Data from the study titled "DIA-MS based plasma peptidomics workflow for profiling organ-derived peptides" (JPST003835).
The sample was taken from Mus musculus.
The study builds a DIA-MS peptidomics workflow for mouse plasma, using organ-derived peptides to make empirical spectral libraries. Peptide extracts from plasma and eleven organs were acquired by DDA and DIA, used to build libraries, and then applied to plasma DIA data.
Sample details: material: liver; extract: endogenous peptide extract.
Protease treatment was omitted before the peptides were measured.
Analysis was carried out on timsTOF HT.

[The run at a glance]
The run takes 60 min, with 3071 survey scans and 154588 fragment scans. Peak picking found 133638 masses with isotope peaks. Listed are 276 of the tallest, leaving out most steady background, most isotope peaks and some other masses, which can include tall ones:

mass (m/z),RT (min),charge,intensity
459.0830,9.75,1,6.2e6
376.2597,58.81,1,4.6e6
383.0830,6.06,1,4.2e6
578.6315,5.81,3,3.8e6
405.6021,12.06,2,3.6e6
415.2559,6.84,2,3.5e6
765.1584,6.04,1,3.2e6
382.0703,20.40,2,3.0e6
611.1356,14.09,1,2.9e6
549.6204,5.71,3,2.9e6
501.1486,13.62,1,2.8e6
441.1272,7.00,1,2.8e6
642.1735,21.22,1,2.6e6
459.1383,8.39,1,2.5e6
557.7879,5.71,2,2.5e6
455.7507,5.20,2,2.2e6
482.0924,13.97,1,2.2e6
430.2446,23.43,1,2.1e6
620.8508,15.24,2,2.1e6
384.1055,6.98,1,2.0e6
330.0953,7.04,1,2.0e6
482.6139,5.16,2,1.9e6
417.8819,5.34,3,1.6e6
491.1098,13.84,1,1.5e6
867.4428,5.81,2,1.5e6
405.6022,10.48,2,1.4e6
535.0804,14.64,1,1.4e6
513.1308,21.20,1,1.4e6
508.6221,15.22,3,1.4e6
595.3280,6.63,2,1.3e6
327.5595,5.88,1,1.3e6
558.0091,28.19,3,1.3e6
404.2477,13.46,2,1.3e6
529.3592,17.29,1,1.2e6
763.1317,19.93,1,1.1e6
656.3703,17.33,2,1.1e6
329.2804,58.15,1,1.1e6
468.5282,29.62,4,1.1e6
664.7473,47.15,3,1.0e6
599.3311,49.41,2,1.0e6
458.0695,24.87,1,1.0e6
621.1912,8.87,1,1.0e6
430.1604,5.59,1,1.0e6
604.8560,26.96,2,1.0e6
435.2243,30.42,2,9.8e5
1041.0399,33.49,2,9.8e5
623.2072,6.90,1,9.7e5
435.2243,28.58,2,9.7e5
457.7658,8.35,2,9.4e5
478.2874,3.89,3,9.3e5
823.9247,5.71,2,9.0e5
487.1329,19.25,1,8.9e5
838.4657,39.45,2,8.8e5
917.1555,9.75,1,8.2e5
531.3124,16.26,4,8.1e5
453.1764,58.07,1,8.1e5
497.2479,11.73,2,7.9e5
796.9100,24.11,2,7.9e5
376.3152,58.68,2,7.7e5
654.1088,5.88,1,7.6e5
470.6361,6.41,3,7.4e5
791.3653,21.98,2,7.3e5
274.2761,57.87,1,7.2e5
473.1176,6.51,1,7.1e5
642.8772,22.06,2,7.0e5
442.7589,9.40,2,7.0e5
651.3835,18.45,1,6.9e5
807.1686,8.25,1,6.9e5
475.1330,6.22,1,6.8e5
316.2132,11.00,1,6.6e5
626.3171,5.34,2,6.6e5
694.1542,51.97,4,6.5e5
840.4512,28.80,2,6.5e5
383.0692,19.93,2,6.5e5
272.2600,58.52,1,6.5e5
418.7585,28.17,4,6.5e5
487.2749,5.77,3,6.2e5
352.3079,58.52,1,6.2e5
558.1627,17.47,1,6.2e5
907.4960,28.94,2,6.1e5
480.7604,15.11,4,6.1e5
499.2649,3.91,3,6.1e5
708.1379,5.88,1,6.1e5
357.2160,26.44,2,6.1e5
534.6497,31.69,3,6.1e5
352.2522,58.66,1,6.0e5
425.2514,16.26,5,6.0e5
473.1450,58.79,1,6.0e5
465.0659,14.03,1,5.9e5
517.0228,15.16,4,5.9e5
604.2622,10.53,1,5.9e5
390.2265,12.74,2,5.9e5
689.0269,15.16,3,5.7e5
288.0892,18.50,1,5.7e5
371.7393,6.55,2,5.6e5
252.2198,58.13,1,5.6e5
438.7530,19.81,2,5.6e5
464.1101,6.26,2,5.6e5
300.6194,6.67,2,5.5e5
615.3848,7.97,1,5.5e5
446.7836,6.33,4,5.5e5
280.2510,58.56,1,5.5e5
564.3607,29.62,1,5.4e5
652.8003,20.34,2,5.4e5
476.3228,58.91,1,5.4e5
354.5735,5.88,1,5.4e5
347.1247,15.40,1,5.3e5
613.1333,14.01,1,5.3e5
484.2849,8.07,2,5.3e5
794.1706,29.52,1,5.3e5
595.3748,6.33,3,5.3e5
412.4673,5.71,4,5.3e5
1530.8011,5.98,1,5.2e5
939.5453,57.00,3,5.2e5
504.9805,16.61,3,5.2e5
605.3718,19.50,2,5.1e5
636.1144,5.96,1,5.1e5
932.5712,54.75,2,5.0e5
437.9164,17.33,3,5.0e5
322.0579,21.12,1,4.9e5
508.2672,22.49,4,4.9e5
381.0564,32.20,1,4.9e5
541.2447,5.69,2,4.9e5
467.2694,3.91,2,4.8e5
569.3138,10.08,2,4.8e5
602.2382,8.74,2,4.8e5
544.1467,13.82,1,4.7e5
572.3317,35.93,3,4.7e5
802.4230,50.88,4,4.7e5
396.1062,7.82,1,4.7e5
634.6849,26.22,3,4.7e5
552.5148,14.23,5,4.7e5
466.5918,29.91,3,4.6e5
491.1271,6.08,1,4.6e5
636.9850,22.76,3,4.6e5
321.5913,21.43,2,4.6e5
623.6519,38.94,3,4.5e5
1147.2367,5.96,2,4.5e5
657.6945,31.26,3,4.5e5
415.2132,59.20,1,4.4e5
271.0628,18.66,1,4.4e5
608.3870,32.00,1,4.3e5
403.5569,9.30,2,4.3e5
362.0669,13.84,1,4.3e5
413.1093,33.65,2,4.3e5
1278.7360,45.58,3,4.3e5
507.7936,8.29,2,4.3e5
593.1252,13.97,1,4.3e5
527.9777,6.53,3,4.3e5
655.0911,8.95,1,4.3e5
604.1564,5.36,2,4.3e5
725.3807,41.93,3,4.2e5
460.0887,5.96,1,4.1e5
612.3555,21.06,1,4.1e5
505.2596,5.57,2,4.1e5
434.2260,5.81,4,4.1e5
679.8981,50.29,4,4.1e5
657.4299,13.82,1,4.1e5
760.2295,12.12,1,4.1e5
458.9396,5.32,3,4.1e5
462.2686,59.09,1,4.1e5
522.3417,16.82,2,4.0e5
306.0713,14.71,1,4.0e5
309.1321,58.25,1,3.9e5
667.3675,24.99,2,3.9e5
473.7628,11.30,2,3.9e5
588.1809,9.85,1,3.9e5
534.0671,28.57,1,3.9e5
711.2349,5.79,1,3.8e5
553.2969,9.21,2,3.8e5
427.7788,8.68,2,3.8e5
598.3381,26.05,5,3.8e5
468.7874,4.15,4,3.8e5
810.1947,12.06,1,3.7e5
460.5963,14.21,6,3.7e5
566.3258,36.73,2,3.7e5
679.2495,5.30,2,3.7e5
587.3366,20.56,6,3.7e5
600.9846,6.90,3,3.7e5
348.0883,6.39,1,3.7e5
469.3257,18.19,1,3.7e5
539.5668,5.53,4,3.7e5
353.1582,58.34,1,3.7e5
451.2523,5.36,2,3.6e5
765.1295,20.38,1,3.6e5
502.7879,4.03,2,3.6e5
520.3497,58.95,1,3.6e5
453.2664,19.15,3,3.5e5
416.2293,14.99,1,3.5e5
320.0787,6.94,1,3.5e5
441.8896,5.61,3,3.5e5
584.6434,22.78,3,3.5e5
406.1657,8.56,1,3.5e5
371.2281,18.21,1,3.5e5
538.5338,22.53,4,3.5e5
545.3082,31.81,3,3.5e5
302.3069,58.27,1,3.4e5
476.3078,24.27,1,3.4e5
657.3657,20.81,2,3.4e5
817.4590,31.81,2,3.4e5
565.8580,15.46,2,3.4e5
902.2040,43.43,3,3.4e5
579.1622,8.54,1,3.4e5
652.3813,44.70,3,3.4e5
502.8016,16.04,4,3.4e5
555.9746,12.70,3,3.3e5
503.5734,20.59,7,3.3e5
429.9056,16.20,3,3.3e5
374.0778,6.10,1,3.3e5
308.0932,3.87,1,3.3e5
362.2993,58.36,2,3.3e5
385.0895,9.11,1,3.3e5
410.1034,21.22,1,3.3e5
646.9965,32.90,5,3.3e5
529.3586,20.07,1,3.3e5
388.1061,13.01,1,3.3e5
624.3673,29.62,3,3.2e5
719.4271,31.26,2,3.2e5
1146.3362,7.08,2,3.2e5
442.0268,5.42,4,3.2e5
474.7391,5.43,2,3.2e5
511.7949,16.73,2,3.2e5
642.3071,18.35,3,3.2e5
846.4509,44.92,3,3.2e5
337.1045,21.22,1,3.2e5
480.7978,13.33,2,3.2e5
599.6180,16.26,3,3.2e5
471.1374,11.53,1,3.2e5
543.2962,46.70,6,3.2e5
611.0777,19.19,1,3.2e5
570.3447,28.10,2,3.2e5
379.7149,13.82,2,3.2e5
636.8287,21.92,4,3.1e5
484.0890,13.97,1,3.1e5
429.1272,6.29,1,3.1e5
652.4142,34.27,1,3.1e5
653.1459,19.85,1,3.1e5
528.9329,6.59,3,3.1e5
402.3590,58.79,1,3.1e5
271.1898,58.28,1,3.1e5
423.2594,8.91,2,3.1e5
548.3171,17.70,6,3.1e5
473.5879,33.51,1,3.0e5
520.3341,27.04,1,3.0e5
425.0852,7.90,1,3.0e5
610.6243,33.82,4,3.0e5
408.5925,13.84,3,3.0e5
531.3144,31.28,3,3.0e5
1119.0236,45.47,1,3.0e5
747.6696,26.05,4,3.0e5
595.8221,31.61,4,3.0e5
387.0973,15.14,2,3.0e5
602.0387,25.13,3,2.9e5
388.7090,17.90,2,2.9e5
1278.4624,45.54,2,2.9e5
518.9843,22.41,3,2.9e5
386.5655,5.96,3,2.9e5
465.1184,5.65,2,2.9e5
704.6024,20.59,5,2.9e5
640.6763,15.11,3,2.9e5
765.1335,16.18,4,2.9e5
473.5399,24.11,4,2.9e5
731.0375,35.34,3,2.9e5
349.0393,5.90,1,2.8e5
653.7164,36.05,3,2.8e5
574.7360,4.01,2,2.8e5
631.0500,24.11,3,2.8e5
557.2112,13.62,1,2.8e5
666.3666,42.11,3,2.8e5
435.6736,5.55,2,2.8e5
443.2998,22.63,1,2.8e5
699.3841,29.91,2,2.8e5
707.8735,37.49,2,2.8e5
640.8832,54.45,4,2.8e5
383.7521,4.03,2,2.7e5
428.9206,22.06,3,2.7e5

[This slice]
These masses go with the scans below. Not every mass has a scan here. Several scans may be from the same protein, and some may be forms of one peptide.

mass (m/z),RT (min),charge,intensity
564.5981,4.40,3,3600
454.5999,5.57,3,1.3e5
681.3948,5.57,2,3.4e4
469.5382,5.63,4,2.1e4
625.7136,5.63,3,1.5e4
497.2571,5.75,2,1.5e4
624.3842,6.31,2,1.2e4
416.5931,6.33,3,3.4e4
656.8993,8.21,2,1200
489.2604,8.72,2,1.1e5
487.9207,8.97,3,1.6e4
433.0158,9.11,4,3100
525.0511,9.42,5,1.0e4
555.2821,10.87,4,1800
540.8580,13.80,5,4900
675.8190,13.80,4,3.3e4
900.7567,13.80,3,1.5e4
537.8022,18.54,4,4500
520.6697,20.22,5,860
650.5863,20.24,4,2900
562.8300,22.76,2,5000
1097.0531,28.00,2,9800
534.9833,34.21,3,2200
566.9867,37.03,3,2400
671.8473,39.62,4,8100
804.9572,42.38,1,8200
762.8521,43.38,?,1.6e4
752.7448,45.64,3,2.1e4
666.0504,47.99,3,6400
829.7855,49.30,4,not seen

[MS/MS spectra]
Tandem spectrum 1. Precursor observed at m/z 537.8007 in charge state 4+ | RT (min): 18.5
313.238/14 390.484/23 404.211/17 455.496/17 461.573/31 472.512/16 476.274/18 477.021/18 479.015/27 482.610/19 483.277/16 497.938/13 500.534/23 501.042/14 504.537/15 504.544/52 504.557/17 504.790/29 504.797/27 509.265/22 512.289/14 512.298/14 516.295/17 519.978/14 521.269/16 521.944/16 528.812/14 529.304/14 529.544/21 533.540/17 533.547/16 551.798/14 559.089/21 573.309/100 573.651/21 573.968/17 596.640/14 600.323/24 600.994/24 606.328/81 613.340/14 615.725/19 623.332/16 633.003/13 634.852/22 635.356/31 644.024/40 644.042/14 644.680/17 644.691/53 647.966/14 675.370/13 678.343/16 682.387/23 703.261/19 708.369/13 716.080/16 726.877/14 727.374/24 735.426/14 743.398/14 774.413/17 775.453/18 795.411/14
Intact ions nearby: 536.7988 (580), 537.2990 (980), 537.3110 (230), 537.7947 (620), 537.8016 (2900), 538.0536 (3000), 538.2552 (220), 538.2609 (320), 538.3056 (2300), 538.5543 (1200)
Peptide call: RGAVGGTFDRLHNAHKVLLS (0.90)
Peaks accounted for:
509.265  b10++
533.540  precursor-NH3++++
573.309  b16+++
606.328  b17+++
644.024  b18+++
726.877  b14++
727.374  b14++ isotope
795.411  b15++

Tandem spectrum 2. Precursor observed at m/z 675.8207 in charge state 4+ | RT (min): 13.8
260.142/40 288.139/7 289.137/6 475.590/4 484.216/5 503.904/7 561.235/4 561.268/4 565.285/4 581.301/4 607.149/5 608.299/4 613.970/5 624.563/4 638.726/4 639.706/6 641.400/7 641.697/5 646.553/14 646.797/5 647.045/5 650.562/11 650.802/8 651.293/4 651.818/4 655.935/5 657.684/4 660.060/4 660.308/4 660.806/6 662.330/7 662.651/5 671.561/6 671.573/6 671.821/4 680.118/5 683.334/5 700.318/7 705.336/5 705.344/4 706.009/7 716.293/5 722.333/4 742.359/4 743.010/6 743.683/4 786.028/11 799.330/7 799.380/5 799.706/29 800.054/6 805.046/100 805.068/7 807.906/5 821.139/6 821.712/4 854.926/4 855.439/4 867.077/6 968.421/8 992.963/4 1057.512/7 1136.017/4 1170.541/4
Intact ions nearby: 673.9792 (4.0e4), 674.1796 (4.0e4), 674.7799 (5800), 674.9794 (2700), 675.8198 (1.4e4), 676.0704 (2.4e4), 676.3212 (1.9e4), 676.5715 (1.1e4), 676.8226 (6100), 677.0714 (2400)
Peptide call: TWGNQEFEQSKRKNPAMYENDK (0.90)
Peaks accounted for:
260.142  a2
288.139  b2
484.216  y8++
662.330  y16+++
671.561  precursor-NH3++++
683.334  y11++
705.336  y17+++
716.293  b6
786.028  y19+++
799.330  y6
805.046  y20+++
854.926  y14++
867.077  y21+++
992.963  y16++
1057.512  y17++

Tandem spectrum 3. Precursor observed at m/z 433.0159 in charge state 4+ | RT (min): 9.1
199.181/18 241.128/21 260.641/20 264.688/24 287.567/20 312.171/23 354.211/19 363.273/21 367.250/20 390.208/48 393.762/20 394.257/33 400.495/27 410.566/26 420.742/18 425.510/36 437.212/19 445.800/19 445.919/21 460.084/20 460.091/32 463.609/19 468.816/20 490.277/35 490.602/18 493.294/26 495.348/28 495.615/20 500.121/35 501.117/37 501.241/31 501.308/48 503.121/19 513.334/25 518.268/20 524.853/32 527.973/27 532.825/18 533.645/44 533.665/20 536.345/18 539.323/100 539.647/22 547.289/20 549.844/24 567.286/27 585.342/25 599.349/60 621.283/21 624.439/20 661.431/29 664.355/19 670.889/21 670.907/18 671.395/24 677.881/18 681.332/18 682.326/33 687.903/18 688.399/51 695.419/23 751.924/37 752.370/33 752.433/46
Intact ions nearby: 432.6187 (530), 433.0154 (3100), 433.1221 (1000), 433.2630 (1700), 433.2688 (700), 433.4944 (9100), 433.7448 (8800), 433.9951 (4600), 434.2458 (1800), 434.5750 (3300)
Peptide call: LLQKRLPKAYQTRN (0.99)
Peaks accounted for:
199.181  a2
390.208  y3
501.241  y4-NH3
518.268  y4
524.853  b9++
539.323  y13+++
681.332  y5
687.903  y11++
751.924  y12++
752.370  y6

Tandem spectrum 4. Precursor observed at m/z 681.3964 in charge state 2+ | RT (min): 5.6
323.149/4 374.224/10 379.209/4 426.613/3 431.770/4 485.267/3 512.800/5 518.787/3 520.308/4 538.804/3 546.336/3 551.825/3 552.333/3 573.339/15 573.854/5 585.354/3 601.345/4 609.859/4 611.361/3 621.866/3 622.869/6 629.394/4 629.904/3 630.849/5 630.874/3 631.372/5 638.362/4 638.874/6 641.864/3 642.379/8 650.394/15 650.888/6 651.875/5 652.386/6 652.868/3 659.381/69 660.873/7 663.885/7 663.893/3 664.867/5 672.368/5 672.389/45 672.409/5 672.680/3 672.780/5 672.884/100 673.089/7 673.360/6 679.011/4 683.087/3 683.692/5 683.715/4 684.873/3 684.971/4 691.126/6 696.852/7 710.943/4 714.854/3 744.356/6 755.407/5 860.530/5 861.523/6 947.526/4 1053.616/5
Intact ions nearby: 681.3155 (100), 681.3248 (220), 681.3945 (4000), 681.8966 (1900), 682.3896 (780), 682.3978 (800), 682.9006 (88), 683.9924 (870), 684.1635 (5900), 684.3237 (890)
Peptide call: HIVTRPRERPT (0.85)
Peaks accounted for:
573.339  b9++
621.866  b10++
672.389  precursor-H2O++
672.884  precursor-NH3++
755.407  y6
860.530  b7

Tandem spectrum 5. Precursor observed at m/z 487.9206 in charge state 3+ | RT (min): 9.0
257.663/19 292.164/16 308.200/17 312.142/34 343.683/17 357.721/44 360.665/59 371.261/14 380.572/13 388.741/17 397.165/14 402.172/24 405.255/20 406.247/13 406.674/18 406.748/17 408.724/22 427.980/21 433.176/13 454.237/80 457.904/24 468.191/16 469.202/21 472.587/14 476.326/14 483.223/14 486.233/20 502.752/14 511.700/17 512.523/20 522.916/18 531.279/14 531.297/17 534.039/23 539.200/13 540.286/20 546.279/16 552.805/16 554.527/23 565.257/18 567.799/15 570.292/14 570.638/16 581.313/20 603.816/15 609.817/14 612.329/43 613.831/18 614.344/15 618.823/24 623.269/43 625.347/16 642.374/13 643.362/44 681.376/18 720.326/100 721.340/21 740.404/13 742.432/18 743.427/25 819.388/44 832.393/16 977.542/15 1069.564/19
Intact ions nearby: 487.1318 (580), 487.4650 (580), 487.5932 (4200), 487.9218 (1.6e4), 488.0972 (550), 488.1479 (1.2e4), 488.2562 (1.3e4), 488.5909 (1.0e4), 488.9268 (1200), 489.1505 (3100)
Peptide call: THYKLVPHQMAH (0.99)
Peaks accounted for:
312.142  y5++
360.665  y6++
397.165  internal HQM
402.172  b3
454.237  y11+++
552.805  b9++
565.257  internal PHQMA
603.816  y10-NH3++
609.817  b10-NH3++
612.329  y10++
623.269  y5
625.347  b5-H2O
643.362  b5
720.326  y6
742.432  b6
819.388  y7

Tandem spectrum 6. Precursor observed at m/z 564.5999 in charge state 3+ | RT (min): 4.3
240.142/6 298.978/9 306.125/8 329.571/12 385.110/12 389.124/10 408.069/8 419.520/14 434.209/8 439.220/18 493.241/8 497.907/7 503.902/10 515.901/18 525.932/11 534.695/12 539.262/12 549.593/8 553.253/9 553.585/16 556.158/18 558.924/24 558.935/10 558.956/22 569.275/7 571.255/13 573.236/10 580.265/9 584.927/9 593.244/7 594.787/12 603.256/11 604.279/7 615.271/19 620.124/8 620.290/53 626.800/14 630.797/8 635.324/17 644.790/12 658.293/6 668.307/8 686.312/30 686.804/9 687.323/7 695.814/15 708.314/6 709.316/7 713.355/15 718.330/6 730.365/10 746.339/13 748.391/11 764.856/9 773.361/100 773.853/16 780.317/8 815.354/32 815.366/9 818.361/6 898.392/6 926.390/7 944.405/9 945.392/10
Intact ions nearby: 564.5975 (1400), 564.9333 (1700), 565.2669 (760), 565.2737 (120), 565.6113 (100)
Peptide call: EAREEAEEKSEEKQ (0.99)
Peaks accounted for:
439.220  y7++
497.907  y12+++
539.262  y9++
558.924  precursor-NH3+++
571.255  b10-H2O++
580.265  b10++
594.787  y10-H2O++
603.256  y5-NH3
615.271  b5
620.290  y5
644.790  b11++
668.307  y11++
686.312  b6
709.316  b12++
730.365  y6-H2O
746.339  y12++
748.391  y6
764.856  b13-NH3++
773.361  b13++
815.354  b7
926.390  b8-H2O
944.405  b8

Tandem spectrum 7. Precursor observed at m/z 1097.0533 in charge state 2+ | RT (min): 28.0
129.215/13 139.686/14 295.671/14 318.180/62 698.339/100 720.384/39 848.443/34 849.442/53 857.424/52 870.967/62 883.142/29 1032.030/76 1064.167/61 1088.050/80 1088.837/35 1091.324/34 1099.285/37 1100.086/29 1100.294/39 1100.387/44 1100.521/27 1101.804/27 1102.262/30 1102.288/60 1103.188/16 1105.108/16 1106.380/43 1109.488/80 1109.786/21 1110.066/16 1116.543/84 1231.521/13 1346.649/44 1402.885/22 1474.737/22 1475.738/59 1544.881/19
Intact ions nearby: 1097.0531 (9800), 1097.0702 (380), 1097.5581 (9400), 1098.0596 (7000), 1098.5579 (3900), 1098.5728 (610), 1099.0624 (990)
Peptide call: unidentified

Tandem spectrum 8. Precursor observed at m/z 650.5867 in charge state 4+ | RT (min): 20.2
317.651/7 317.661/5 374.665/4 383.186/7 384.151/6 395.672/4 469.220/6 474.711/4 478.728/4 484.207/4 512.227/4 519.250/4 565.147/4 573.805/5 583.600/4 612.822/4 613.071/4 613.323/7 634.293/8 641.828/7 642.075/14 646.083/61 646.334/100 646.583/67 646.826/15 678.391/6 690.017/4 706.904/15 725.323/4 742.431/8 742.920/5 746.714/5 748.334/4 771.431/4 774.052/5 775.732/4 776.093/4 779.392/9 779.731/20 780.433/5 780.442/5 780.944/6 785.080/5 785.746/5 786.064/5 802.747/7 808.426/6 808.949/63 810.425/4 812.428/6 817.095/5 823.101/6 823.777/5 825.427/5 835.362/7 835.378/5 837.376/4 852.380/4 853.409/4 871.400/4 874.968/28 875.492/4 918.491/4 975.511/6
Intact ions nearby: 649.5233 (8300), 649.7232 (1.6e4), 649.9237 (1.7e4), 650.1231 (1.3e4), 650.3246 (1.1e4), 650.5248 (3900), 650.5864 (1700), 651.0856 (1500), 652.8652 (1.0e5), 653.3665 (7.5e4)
Peptide call: QPRGPDNSMGFGAERKIRQAGVID (0.90)
Peaks accounted for:
317.651  b6-NH3++
383.186  b7++
384.151  internal GPDN
512.227  b10-NH3++
634.293  b6-NH3
646.083  precursor-H2O++++
646.334  precursor-NH3++++
646.583  precursor-NH3++++ isotope
678.391  y12++
706.904  y13++
748.334  b7-NH3
771.431  y14-H2O++
780.433  y14++
785.080  b22+++
808.949  y15++
835.362  b8-NH3

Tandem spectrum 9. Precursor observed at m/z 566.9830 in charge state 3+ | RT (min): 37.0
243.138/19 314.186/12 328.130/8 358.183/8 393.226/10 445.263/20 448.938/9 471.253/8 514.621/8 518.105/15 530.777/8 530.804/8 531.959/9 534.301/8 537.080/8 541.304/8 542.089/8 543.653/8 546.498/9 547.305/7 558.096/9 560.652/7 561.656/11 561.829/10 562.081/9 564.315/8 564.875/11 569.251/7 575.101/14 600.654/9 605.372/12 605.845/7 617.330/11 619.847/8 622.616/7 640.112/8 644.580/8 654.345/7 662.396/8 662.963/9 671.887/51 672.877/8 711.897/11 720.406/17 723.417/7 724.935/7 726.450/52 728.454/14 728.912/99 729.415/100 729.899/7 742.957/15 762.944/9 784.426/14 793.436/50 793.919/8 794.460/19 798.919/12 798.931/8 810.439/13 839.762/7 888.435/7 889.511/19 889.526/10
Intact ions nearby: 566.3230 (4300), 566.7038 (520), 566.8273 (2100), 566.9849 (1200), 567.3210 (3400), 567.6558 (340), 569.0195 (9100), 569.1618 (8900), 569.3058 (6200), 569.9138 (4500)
Peptide call: LENPDIKYPLRLID (0.90)
Peaks accounted for:
243.138  b2
445.263  y7++
569.251  b5
617.330  internal PDIKY
671.887  y11++
720.406  y12-NH3++
726.450  y6
728.912  y12++
729.415  y12++ isotope
784.426  y13-H2O++
793.436  y13++
810.439  b7
889.511  y7

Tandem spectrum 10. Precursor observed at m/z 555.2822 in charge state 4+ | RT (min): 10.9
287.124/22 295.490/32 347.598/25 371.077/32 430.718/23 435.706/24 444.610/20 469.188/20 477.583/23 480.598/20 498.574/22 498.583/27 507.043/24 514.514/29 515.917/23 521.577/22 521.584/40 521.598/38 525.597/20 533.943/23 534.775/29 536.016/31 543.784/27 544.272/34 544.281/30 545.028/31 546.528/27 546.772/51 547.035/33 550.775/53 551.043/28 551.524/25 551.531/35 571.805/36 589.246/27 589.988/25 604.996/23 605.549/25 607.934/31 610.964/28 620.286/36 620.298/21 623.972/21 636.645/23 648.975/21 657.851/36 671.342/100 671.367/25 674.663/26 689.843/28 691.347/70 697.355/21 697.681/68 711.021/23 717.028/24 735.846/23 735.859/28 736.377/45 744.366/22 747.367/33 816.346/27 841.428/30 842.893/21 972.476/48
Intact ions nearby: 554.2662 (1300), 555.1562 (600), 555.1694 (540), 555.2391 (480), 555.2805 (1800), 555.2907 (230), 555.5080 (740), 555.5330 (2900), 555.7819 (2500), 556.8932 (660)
Peptide call: ALSVREAREEAEEKSEEKQ (0.90)
Peaks accounted for:
521.584  y13+++
550.775  precursor-H2O++++
620.286  y5
671.342  b12++
691.347  b18+++
735.859  b13++
972.476  b17++

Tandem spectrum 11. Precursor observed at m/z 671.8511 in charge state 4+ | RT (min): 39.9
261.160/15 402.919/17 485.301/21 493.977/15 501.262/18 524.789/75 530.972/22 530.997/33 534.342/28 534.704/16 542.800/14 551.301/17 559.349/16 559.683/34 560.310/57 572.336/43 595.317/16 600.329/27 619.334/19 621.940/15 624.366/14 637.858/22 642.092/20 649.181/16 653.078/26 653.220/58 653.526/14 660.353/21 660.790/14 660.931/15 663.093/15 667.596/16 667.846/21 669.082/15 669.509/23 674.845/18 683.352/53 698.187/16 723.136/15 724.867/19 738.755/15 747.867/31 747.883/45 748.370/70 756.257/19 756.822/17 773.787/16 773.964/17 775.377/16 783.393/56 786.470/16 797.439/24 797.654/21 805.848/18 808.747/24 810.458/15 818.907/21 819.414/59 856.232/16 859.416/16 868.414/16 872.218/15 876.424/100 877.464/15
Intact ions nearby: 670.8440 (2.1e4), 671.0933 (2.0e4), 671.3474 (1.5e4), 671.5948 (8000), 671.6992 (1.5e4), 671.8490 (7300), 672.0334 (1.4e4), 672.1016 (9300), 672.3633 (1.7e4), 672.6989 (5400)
Peptide call: FIKKDSTLDAAEEIFRAWNSQKS (0.90)
Peaks accounted for:
261.160  b2
524.789  b9++
551.301  b10-H2O++
560.310  b10++
660.353  b12++
667.596  precursor-NH3++++
667.846  precursor-NH3++++ isotope
674.845  y11-NH3++
683.352  y11++
724.867  b13++
747.867  y12++
783.393  y13++
808.747  y21+++
818.907  y14++
876.424  y15++

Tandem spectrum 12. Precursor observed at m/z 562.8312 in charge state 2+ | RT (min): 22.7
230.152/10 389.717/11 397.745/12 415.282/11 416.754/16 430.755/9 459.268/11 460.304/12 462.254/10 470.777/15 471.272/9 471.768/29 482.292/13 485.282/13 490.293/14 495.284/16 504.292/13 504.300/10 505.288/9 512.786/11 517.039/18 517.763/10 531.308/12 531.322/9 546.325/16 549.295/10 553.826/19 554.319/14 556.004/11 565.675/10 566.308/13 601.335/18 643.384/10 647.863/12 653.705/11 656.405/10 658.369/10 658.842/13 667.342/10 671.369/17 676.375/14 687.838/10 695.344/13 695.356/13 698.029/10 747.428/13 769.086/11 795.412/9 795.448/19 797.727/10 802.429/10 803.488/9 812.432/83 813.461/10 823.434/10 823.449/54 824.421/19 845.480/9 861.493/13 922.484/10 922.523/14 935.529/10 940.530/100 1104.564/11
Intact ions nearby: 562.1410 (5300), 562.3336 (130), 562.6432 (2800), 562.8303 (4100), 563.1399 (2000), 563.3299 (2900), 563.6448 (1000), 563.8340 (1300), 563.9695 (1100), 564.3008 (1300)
Peptide call: AIKTKNFGFV (0.99)
Peaks accounted for:
430.755  b8++
462.254  y8-NH3++
495.284  b9-H2O++
504.292  b9++
553.826  precursor-H2O++
554.319  precursor-NH3++
656.405  b6
795.412  y7-NH3
803.488  b7
812.432  y7
922.523  y8-H2O
940.530  y8

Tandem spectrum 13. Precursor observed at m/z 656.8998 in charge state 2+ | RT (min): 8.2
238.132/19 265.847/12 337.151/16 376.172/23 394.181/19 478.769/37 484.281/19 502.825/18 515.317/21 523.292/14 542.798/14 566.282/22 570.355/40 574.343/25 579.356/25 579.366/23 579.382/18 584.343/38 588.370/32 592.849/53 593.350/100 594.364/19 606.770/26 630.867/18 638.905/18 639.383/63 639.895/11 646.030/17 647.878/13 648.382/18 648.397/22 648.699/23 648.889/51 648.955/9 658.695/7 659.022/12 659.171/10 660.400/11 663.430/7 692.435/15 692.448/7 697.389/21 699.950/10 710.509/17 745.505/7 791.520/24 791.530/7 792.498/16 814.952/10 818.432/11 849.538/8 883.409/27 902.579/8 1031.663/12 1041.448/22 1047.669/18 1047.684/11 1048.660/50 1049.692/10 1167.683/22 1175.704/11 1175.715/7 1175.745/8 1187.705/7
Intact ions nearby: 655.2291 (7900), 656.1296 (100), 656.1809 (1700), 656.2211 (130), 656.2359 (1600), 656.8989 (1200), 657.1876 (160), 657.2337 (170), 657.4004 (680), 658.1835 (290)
Peptide call: HQQKVLRLYK (0.99)
Peaks accounted for:
238.132  a2
376.172  b3-H2O
394.181  b3
579.366  y4
588.370  y9++
648.382  precursor-NH3++
692.448  y5
791.520  y6
902.579  y7-NH3
1047.669  y8
1175.715  y9

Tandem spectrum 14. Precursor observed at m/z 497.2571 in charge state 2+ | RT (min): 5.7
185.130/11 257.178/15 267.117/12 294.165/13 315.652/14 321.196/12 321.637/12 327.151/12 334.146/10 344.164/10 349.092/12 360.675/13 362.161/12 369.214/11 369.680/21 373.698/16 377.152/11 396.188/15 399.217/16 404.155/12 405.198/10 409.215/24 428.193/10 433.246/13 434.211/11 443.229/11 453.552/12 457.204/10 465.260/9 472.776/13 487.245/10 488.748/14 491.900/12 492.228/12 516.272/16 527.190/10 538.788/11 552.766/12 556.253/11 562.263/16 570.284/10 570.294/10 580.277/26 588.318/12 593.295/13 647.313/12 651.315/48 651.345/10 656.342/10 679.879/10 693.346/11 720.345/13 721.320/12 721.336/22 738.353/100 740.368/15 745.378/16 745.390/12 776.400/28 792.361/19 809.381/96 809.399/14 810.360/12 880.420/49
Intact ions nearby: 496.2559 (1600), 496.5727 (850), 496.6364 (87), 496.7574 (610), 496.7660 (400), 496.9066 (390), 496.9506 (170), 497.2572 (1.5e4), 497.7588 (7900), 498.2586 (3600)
Peptide call: LAASAM(ox)KSQA (0.99)
Peaks accounted for:
185.130  b2
360.675  y7-H2O++
369.680  y7++
377.152  internal ASAM(ox)
396.188  y8-H2O++
405.198  y8++
433.246  y4
434.211  internal SAM(ox)K
465.260  precursor-CH4SO++
488.748  precursor-NH3++
562.263  y5-H2O
580.277  y5
651.315  y6
720.345  y7-H2O
721.320  y7-NH3
738.353  y7
745.390  y8-CH4SO
776.400  b8
792.361  y8-NH3
809.381  y8
880.420  y9

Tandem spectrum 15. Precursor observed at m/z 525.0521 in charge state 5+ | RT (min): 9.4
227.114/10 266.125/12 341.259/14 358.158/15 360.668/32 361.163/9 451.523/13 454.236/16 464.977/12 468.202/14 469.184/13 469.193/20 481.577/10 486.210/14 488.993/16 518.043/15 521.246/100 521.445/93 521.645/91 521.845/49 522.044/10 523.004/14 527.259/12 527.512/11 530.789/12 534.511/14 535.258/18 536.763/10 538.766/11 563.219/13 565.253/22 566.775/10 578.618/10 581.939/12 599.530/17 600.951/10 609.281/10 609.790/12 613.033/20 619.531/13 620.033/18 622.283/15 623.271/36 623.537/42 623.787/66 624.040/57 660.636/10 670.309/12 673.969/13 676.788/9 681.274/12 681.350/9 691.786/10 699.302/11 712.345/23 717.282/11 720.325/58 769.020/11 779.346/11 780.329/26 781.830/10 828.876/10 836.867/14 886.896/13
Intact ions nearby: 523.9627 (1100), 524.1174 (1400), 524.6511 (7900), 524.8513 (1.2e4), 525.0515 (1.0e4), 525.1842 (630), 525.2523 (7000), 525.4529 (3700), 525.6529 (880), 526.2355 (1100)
Against scan 5, this peptide measures about 1159.48 Da heavier. Recurring here: scan 5's y5, y6, y6++ and y11+++.
Peptide call: KGESQRCPNCGTHYKLVPHQMAH (0.90)
Peaks accounted for:
227.114  y2
358.158  y3
360.668  y6++
454.236  y11+++
468.202  y4-H2O
469.184  y4-NH3
486.210  y4
521.445  precursor-H2O^5
521.645  precursor-NH3^5
521.845  precursor-NH3^5 isotope
522.044  precursor-NH3^5 2nd isotope
530.789  y9++
565.253  internal PHQMA
623.271  y5
720.325  y6
836.867  b15-NH3++

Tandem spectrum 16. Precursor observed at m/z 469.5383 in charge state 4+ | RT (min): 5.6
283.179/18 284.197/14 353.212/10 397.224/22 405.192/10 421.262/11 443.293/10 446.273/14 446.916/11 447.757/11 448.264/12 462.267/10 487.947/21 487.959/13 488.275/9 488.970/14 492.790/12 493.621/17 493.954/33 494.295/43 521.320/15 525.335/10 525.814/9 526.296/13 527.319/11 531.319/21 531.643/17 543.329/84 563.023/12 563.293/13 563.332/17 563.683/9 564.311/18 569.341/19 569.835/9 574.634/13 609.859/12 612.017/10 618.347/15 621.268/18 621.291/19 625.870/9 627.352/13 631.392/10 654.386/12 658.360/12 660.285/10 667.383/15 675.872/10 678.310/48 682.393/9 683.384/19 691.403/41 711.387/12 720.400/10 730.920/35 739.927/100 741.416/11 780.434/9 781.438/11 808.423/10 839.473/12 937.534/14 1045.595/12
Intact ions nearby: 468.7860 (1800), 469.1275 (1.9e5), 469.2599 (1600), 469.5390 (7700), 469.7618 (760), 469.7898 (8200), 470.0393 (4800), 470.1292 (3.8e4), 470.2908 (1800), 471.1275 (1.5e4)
Peptide call: AVLLPKKTESHKPGKNK (0.99)
Peaks accounted for:
283.179  internal KPG
284.197  b3
446.273  y4
448.264  y8++
493.621  y13+++
525.814  b10-NH3++
526.296  y5-NH3
531.319  y14+++
543.329  y5
563.293  y10++
618.347  y11-H2O++
627.352  y11++
654.386  y6-NH3
682.393  y12-H2O++
691.403  y12++
730.920  y13-H2O++
739.927  y13++

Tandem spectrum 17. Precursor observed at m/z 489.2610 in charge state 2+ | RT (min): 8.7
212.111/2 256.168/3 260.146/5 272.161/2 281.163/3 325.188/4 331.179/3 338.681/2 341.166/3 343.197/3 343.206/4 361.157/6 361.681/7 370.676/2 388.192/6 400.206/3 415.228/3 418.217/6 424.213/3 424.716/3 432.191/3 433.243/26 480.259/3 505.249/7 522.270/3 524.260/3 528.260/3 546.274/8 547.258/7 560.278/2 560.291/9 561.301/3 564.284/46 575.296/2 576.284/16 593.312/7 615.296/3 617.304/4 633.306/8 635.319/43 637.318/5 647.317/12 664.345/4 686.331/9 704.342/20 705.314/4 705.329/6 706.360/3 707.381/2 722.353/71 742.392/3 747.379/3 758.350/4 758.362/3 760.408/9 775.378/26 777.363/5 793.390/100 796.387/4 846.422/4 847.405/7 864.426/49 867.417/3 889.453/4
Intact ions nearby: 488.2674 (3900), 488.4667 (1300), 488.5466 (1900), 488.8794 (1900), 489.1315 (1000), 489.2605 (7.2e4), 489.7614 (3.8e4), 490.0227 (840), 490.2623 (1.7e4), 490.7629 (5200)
Relative to scan 14, the neutral mass is about 15.99 Da lighter. Recurring here: that scan's y4. Moved by the same mass, divided by the ion's charge: scan 14's b8 to 760.408, y5 to 564.284, y6 to 635.319, y7 to 722.353, y7++ to 361.681.
Peptide call: LAASAMKSQA (0.99)
Peaks accounted for:
256.168  b3
260.146  internal MK
325.188  b4-H2O
331.179  internal AMK
343.197  b4
361.157  internal ASAM
361.681  y7++
388.192  y8-H2O++
415.228  y4-H2O
418.217  internal SAMK
433.243  y4
480.259  precursor-H2O++
546.274  y5-H2O
547.258  y5-NH3
564.284  y5
617.304  y6-H2O
635.319  y6
704.342  y7-H2O
705.329  y7-NH3
722.353  y7
742.392  b8-H2O
760.408  b8
775.378  y8-H2O
793.390  y8
846.422  y9-H2O
847.405  y9-NH3
864.426  y9

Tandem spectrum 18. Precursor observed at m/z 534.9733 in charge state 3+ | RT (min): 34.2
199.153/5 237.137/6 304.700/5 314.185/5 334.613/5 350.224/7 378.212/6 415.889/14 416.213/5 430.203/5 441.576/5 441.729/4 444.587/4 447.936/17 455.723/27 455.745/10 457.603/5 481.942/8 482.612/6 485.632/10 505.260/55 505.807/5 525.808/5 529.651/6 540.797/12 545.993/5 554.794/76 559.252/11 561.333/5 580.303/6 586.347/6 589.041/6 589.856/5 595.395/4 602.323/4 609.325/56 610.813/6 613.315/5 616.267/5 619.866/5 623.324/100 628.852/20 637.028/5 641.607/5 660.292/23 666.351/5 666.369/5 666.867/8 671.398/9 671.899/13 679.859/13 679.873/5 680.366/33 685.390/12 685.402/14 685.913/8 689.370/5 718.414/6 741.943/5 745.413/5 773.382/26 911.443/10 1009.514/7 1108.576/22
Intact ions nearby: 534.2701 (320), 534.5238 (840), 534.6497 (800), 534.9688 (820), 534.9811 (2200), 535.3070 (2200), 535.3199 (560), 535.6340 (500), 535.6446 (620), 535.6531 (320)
Peptide call: RSADETIHVVHLIL (0.99)
Peaks accounted for:
237.137  internal HV
430.203  b4
455.723  b8++
505.260  b9++
554.794  b10++
559.252  b5
623.324  b11++
660.292  b6
679.859  b12++
773.382  b7
1009.514  b9
1108.576  b10

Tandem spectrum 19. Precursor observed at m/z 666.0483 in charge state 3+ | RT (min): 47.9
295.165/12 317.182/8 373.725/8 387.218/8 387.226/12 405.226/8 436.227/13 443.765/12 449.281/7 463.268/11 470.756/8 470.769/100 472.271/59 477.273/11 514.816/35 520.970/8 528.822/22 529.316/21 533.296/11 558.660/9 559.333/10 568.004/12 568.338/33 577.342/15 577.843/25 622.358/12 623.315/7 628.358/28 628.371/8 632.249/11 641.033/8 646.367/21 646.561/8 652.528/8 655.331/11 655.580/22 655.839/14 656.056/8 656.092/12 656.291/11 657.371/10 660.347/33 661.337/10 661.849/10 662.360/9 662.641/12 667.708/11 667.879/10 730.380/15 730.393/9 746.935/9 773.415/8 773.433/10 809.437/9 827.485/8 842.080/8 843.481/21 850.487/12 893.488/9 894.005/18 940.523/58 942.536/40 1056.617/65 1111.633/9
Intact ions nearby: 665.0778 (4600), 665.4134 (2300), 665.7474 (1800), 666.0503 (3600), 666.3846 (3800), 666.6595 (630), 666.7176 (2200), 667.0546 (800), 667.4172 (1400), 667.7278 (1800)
Peptide call: LPSPQHILGLPIGQHIYL (0.99)
Peaks accounted for:
295.165  y2
387.218  b7++
443.765  b8++
463.268  b9-H2O++
470.769  y8++
472.271  b9++
528.822  b10++
568.338  b11-H2O++
577.342  b11++
628.358  y17+++
646.367  internal PQHILG
660.347  b6
730.393  y6
773.433  b7
843.481  y7
893.488  y16++
940.523  y8
1056.617  b10

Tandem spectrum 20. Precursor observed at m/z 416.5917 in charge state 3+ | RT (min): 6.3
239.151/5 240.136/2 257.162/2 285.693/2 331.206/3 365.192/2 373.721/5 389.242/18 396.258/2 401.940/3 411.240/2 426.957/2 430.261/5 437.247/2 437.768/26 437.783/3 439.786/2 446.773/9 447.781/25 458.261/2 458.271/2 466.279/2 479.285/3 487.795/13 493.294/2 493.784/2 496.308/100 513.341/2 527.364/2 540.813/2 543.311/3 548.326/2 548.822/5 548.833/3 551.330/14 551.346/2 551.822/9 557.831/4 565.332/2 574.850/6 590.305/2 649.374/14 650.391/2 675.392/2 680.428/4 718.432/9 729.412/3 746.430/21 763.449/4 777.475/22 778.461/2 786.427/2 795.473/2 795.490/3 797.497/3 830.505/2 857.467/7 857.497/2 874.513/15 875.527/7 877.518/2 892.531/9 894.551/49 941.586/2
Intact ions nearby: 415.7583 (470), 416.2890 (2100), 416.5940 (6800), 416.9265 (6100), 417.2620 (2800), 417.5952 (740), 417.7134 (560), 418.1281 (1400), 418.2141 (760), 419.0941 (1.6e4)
Peptide call: KQPPQRPVAKV (0.99)
Peaks accounted for:
239.151  b2-H2O
240.136  b2-NH3
257.162  b2
331.206  y9+++
447.781  y8++
466.279  b8++
487.795  y9-NH3++
496.308  y9++
513.341  y5
551.822  y10-NH3++
675.392  internal PPQRPV
797.497  y7
894.551  y8

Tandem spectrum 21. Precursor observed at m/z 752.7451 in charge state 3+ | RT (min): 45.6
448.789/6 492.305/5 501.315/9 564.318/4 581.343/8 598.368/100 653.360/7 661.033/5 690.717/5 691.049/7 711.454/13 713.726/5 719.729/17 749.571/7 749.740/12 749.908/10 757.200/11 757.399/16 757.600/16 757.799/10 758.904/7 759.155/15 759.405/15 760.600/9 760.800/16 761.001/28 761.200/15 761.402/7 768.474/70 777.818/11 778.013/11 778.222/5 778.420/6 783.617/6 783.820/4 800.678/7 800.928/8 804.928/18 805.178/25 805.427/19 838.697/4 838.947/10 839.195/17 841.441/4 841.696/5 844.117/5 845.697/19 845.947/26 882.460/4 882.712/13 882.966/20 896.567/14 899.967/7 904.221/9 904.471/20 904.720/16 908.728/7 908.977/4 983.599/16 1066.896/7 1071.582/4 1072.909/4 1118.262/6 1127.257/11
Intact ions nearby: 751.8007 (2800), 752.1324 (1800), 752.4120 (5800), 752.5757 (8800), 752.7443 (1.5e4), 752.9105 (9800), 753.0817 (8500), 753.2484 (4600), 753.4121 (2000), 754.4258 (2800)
Peptide call: FEQRAFPSYFSKGIPNVLR (0.90)
Peaks accounted for:
448.789  y8++
492.305  y9++
501.315  y4
581.343  y5-NH3
598.368  y5
711.454  y6
768.474  y7
896.567  y8
983.599  y9

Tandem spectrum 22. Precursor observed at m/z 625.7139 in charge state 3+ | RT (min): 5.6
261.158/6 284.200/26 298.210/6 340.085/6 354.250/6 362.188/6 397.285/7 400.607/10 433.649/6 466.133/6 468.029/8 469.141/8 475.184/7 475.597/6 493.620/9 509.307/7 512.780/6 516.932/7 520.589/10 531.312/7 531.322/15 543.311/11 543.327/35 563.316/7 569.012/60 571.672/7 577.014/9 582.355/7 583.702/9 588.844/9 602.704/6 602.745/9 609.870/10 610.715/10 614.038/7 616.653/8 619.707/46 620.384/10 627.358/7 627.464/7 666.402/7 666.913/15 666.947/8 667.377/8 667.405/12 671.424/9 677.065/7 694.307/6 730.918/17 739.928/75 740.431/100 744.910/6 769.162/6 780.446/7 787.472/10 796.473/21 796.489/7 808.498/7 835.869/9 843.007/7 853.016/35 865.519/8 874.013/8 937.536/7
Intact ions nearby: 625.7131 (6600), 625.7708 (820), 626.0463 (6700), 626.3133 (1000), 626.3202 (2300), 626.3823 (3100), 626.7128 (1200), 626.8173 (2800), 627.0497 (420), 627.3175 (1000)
The same neutral mass as scan 16, at another charge and at about the same time. Shared peaks include that scan's b3, y5, y11++, y13++ and y14+++.
Peptide call: AVLLPKKTESHKPGKNK (0.99)
Peaks accounted for:
261.158  y2
284.200  b3
354.250  internal PKK
397.285  b4
512.780  y9++
531.322  y14+++
543.327  y5
563.316  y10++
569.012  y15+++
619.707  precursor-H2O+++
627.358  y11++
666.913  b12++
671.424  y6
730.918  y13-H2O++
739.928  y13++
740.431  y13++ isotope
787.472  y14-H2O++
796.473  y14++
808.498  y7
853.016  y15++

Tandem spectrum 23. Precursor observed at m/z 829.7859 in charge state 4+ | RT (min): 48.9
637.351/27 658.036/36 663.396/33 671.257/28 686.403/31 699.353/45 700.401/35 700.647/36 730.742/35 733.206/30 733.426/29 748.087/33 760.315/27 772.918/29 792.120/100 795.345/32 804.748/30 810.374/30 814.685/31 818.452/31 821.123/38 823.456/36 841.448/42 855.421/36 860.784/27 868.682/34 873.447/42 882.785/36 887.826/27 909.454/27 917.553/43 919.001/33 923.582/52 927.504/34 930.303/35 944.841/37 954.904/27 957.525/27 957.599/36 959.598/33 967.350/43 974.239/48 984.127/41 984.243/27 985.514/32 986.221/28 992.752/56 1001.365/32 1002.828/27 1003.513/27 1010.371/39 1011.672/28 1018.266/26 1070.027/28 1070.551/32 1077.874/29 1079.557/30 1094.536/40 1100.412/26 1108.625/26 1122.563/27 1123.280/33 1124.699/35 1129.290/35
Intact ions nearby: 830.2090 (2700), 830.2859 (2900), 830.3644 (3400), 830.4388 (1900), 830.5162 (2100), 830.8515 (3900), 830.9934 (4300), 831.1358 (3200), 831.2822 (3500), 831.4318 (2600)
Peptide call: no confident match

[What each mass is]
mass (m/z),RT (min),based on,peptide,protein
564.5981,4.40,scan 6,EAREEAEEKSEEKQ,Ranbp1
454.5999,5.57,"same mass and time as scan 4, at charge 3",HIVTRPRERPT,Ndufb9
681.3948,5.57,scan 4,HIVTRPRERPT,Ndufb9
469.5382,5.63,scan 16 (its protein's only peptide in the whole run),AVLLPKKTESHKPGKNK,H2ac21 (rests on one peptide)
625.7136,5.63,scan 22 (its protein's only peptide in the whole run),AVLLPKKTESHKPGKNK,H2ac21 (rests on one peptide)
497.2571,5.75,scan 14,LAASAM(ox)KSQA,Higd2a
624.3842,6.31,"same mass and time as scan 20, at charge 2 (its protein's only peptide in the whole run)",KQPPQRPVAKV,Ccdc86 (rests on one peptide)
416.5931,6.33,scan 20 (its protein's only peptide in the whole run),KQPPQRPVAKV,Ccdc86 (rests on one peptide)
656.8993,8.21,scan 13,HQQKVLRLYK,Ndufb9
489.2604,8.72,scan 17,LAASAMKSQA,Higd2a
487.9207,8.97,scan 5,THYKLVPHQMAH,Cox5b
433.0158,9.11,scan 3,LLQKRLPKAYQTRN,Coasy
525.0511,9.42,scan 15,KGESQRCPNCGTHYKLVPHQMAH,Cox5b
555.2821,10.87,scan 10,ALSVREAREEAEEKSEEKQ,Ranbp1
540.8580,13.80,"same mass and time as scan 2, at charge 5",TWGNQEFEQSKRKNPAMYENDK,Uqcrq
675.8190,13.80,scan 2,TWGNQEFEQSKRKNPAMYENDK,Uqcrq
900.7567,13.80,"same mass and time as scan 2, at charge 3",TWGNQEFEQSKRKNPAMYENDK,Uqcrq
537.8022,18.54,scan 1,RGAVGGTFDRLHNAHKVLLS,Coasy
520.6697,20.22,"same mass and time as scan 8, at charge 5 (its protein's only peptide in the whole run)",QPRGPDNSMGFGAERKIRQAGVID,Csde1 (rests on one peptide)
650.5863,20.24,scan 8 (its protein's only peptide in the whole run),QPRGPDNSMGFGAERKIRQAGVID,Csde1 (rests on one peptide)
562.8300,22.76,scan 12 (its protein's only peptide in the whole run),AIKTKNFGFV,Ubr5 (rests on one peptide)
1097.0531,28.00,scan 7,unknown,-
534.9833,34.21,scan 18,RSADETIHVVHLIL,Rnf213
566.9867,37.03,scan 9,LENPDIKYPLRLID,Cyb5r3
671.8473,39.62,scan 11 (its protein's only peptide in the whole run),FIKKDSTLDAAEEIFRAWNSQKS,Kyat3 (rests on one peptide)
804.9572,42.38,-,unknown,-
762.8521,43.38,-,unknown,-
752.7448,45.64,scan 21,FEQRAFPSYFSKGIPNVLR,Uqcrq
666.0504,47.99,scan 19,LPSPQHILGLPIGQHIYL,Cyb5r3
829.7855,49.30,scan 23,unknown,-

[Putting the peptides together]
- Scans 1 and 3: 2 peptides of Bifunctional coenzyme A synthase (Coasy, Q9DBL7). These scans cover residues 192-211 and 550-563 of its 563 residues.
- Scans 2 and 21: 2 peptides of Cytochrome b-c1 complex subunit 8 (Uqcrq, Q9CQ69). These scans cover residues 22-40 and 61-82 of its 82 residues.
- Scans 4 and 13: 2 peptides of NADH dehydrogenase [ubiquinone] 1 beta subcomplex subunit 9 (Ndufb9, Q9CQJ8). These scans cover residues 12-21 and 169-179 of its 179 residues.
- Scans 5 and 15: 2 peptides of Cytochrome c oxidase subunit 5B, mitochondrial (Cox5b, P19536). These scans cover residues 106-128 of its 128 residues.
- Scans 6 and 10: 2 peptides of Ran-specific GTPase-activating protein (Ranbp1, P34022). These scans cover residues 185-203 of its 203 residues.
- Scans 9 and 19: 2 peptides of NADH-cytochrome b5 reductase 3 (Cyb5r3, Q9DCN2). These scans cover residues 36-49 and 64-81 of its 301 residues.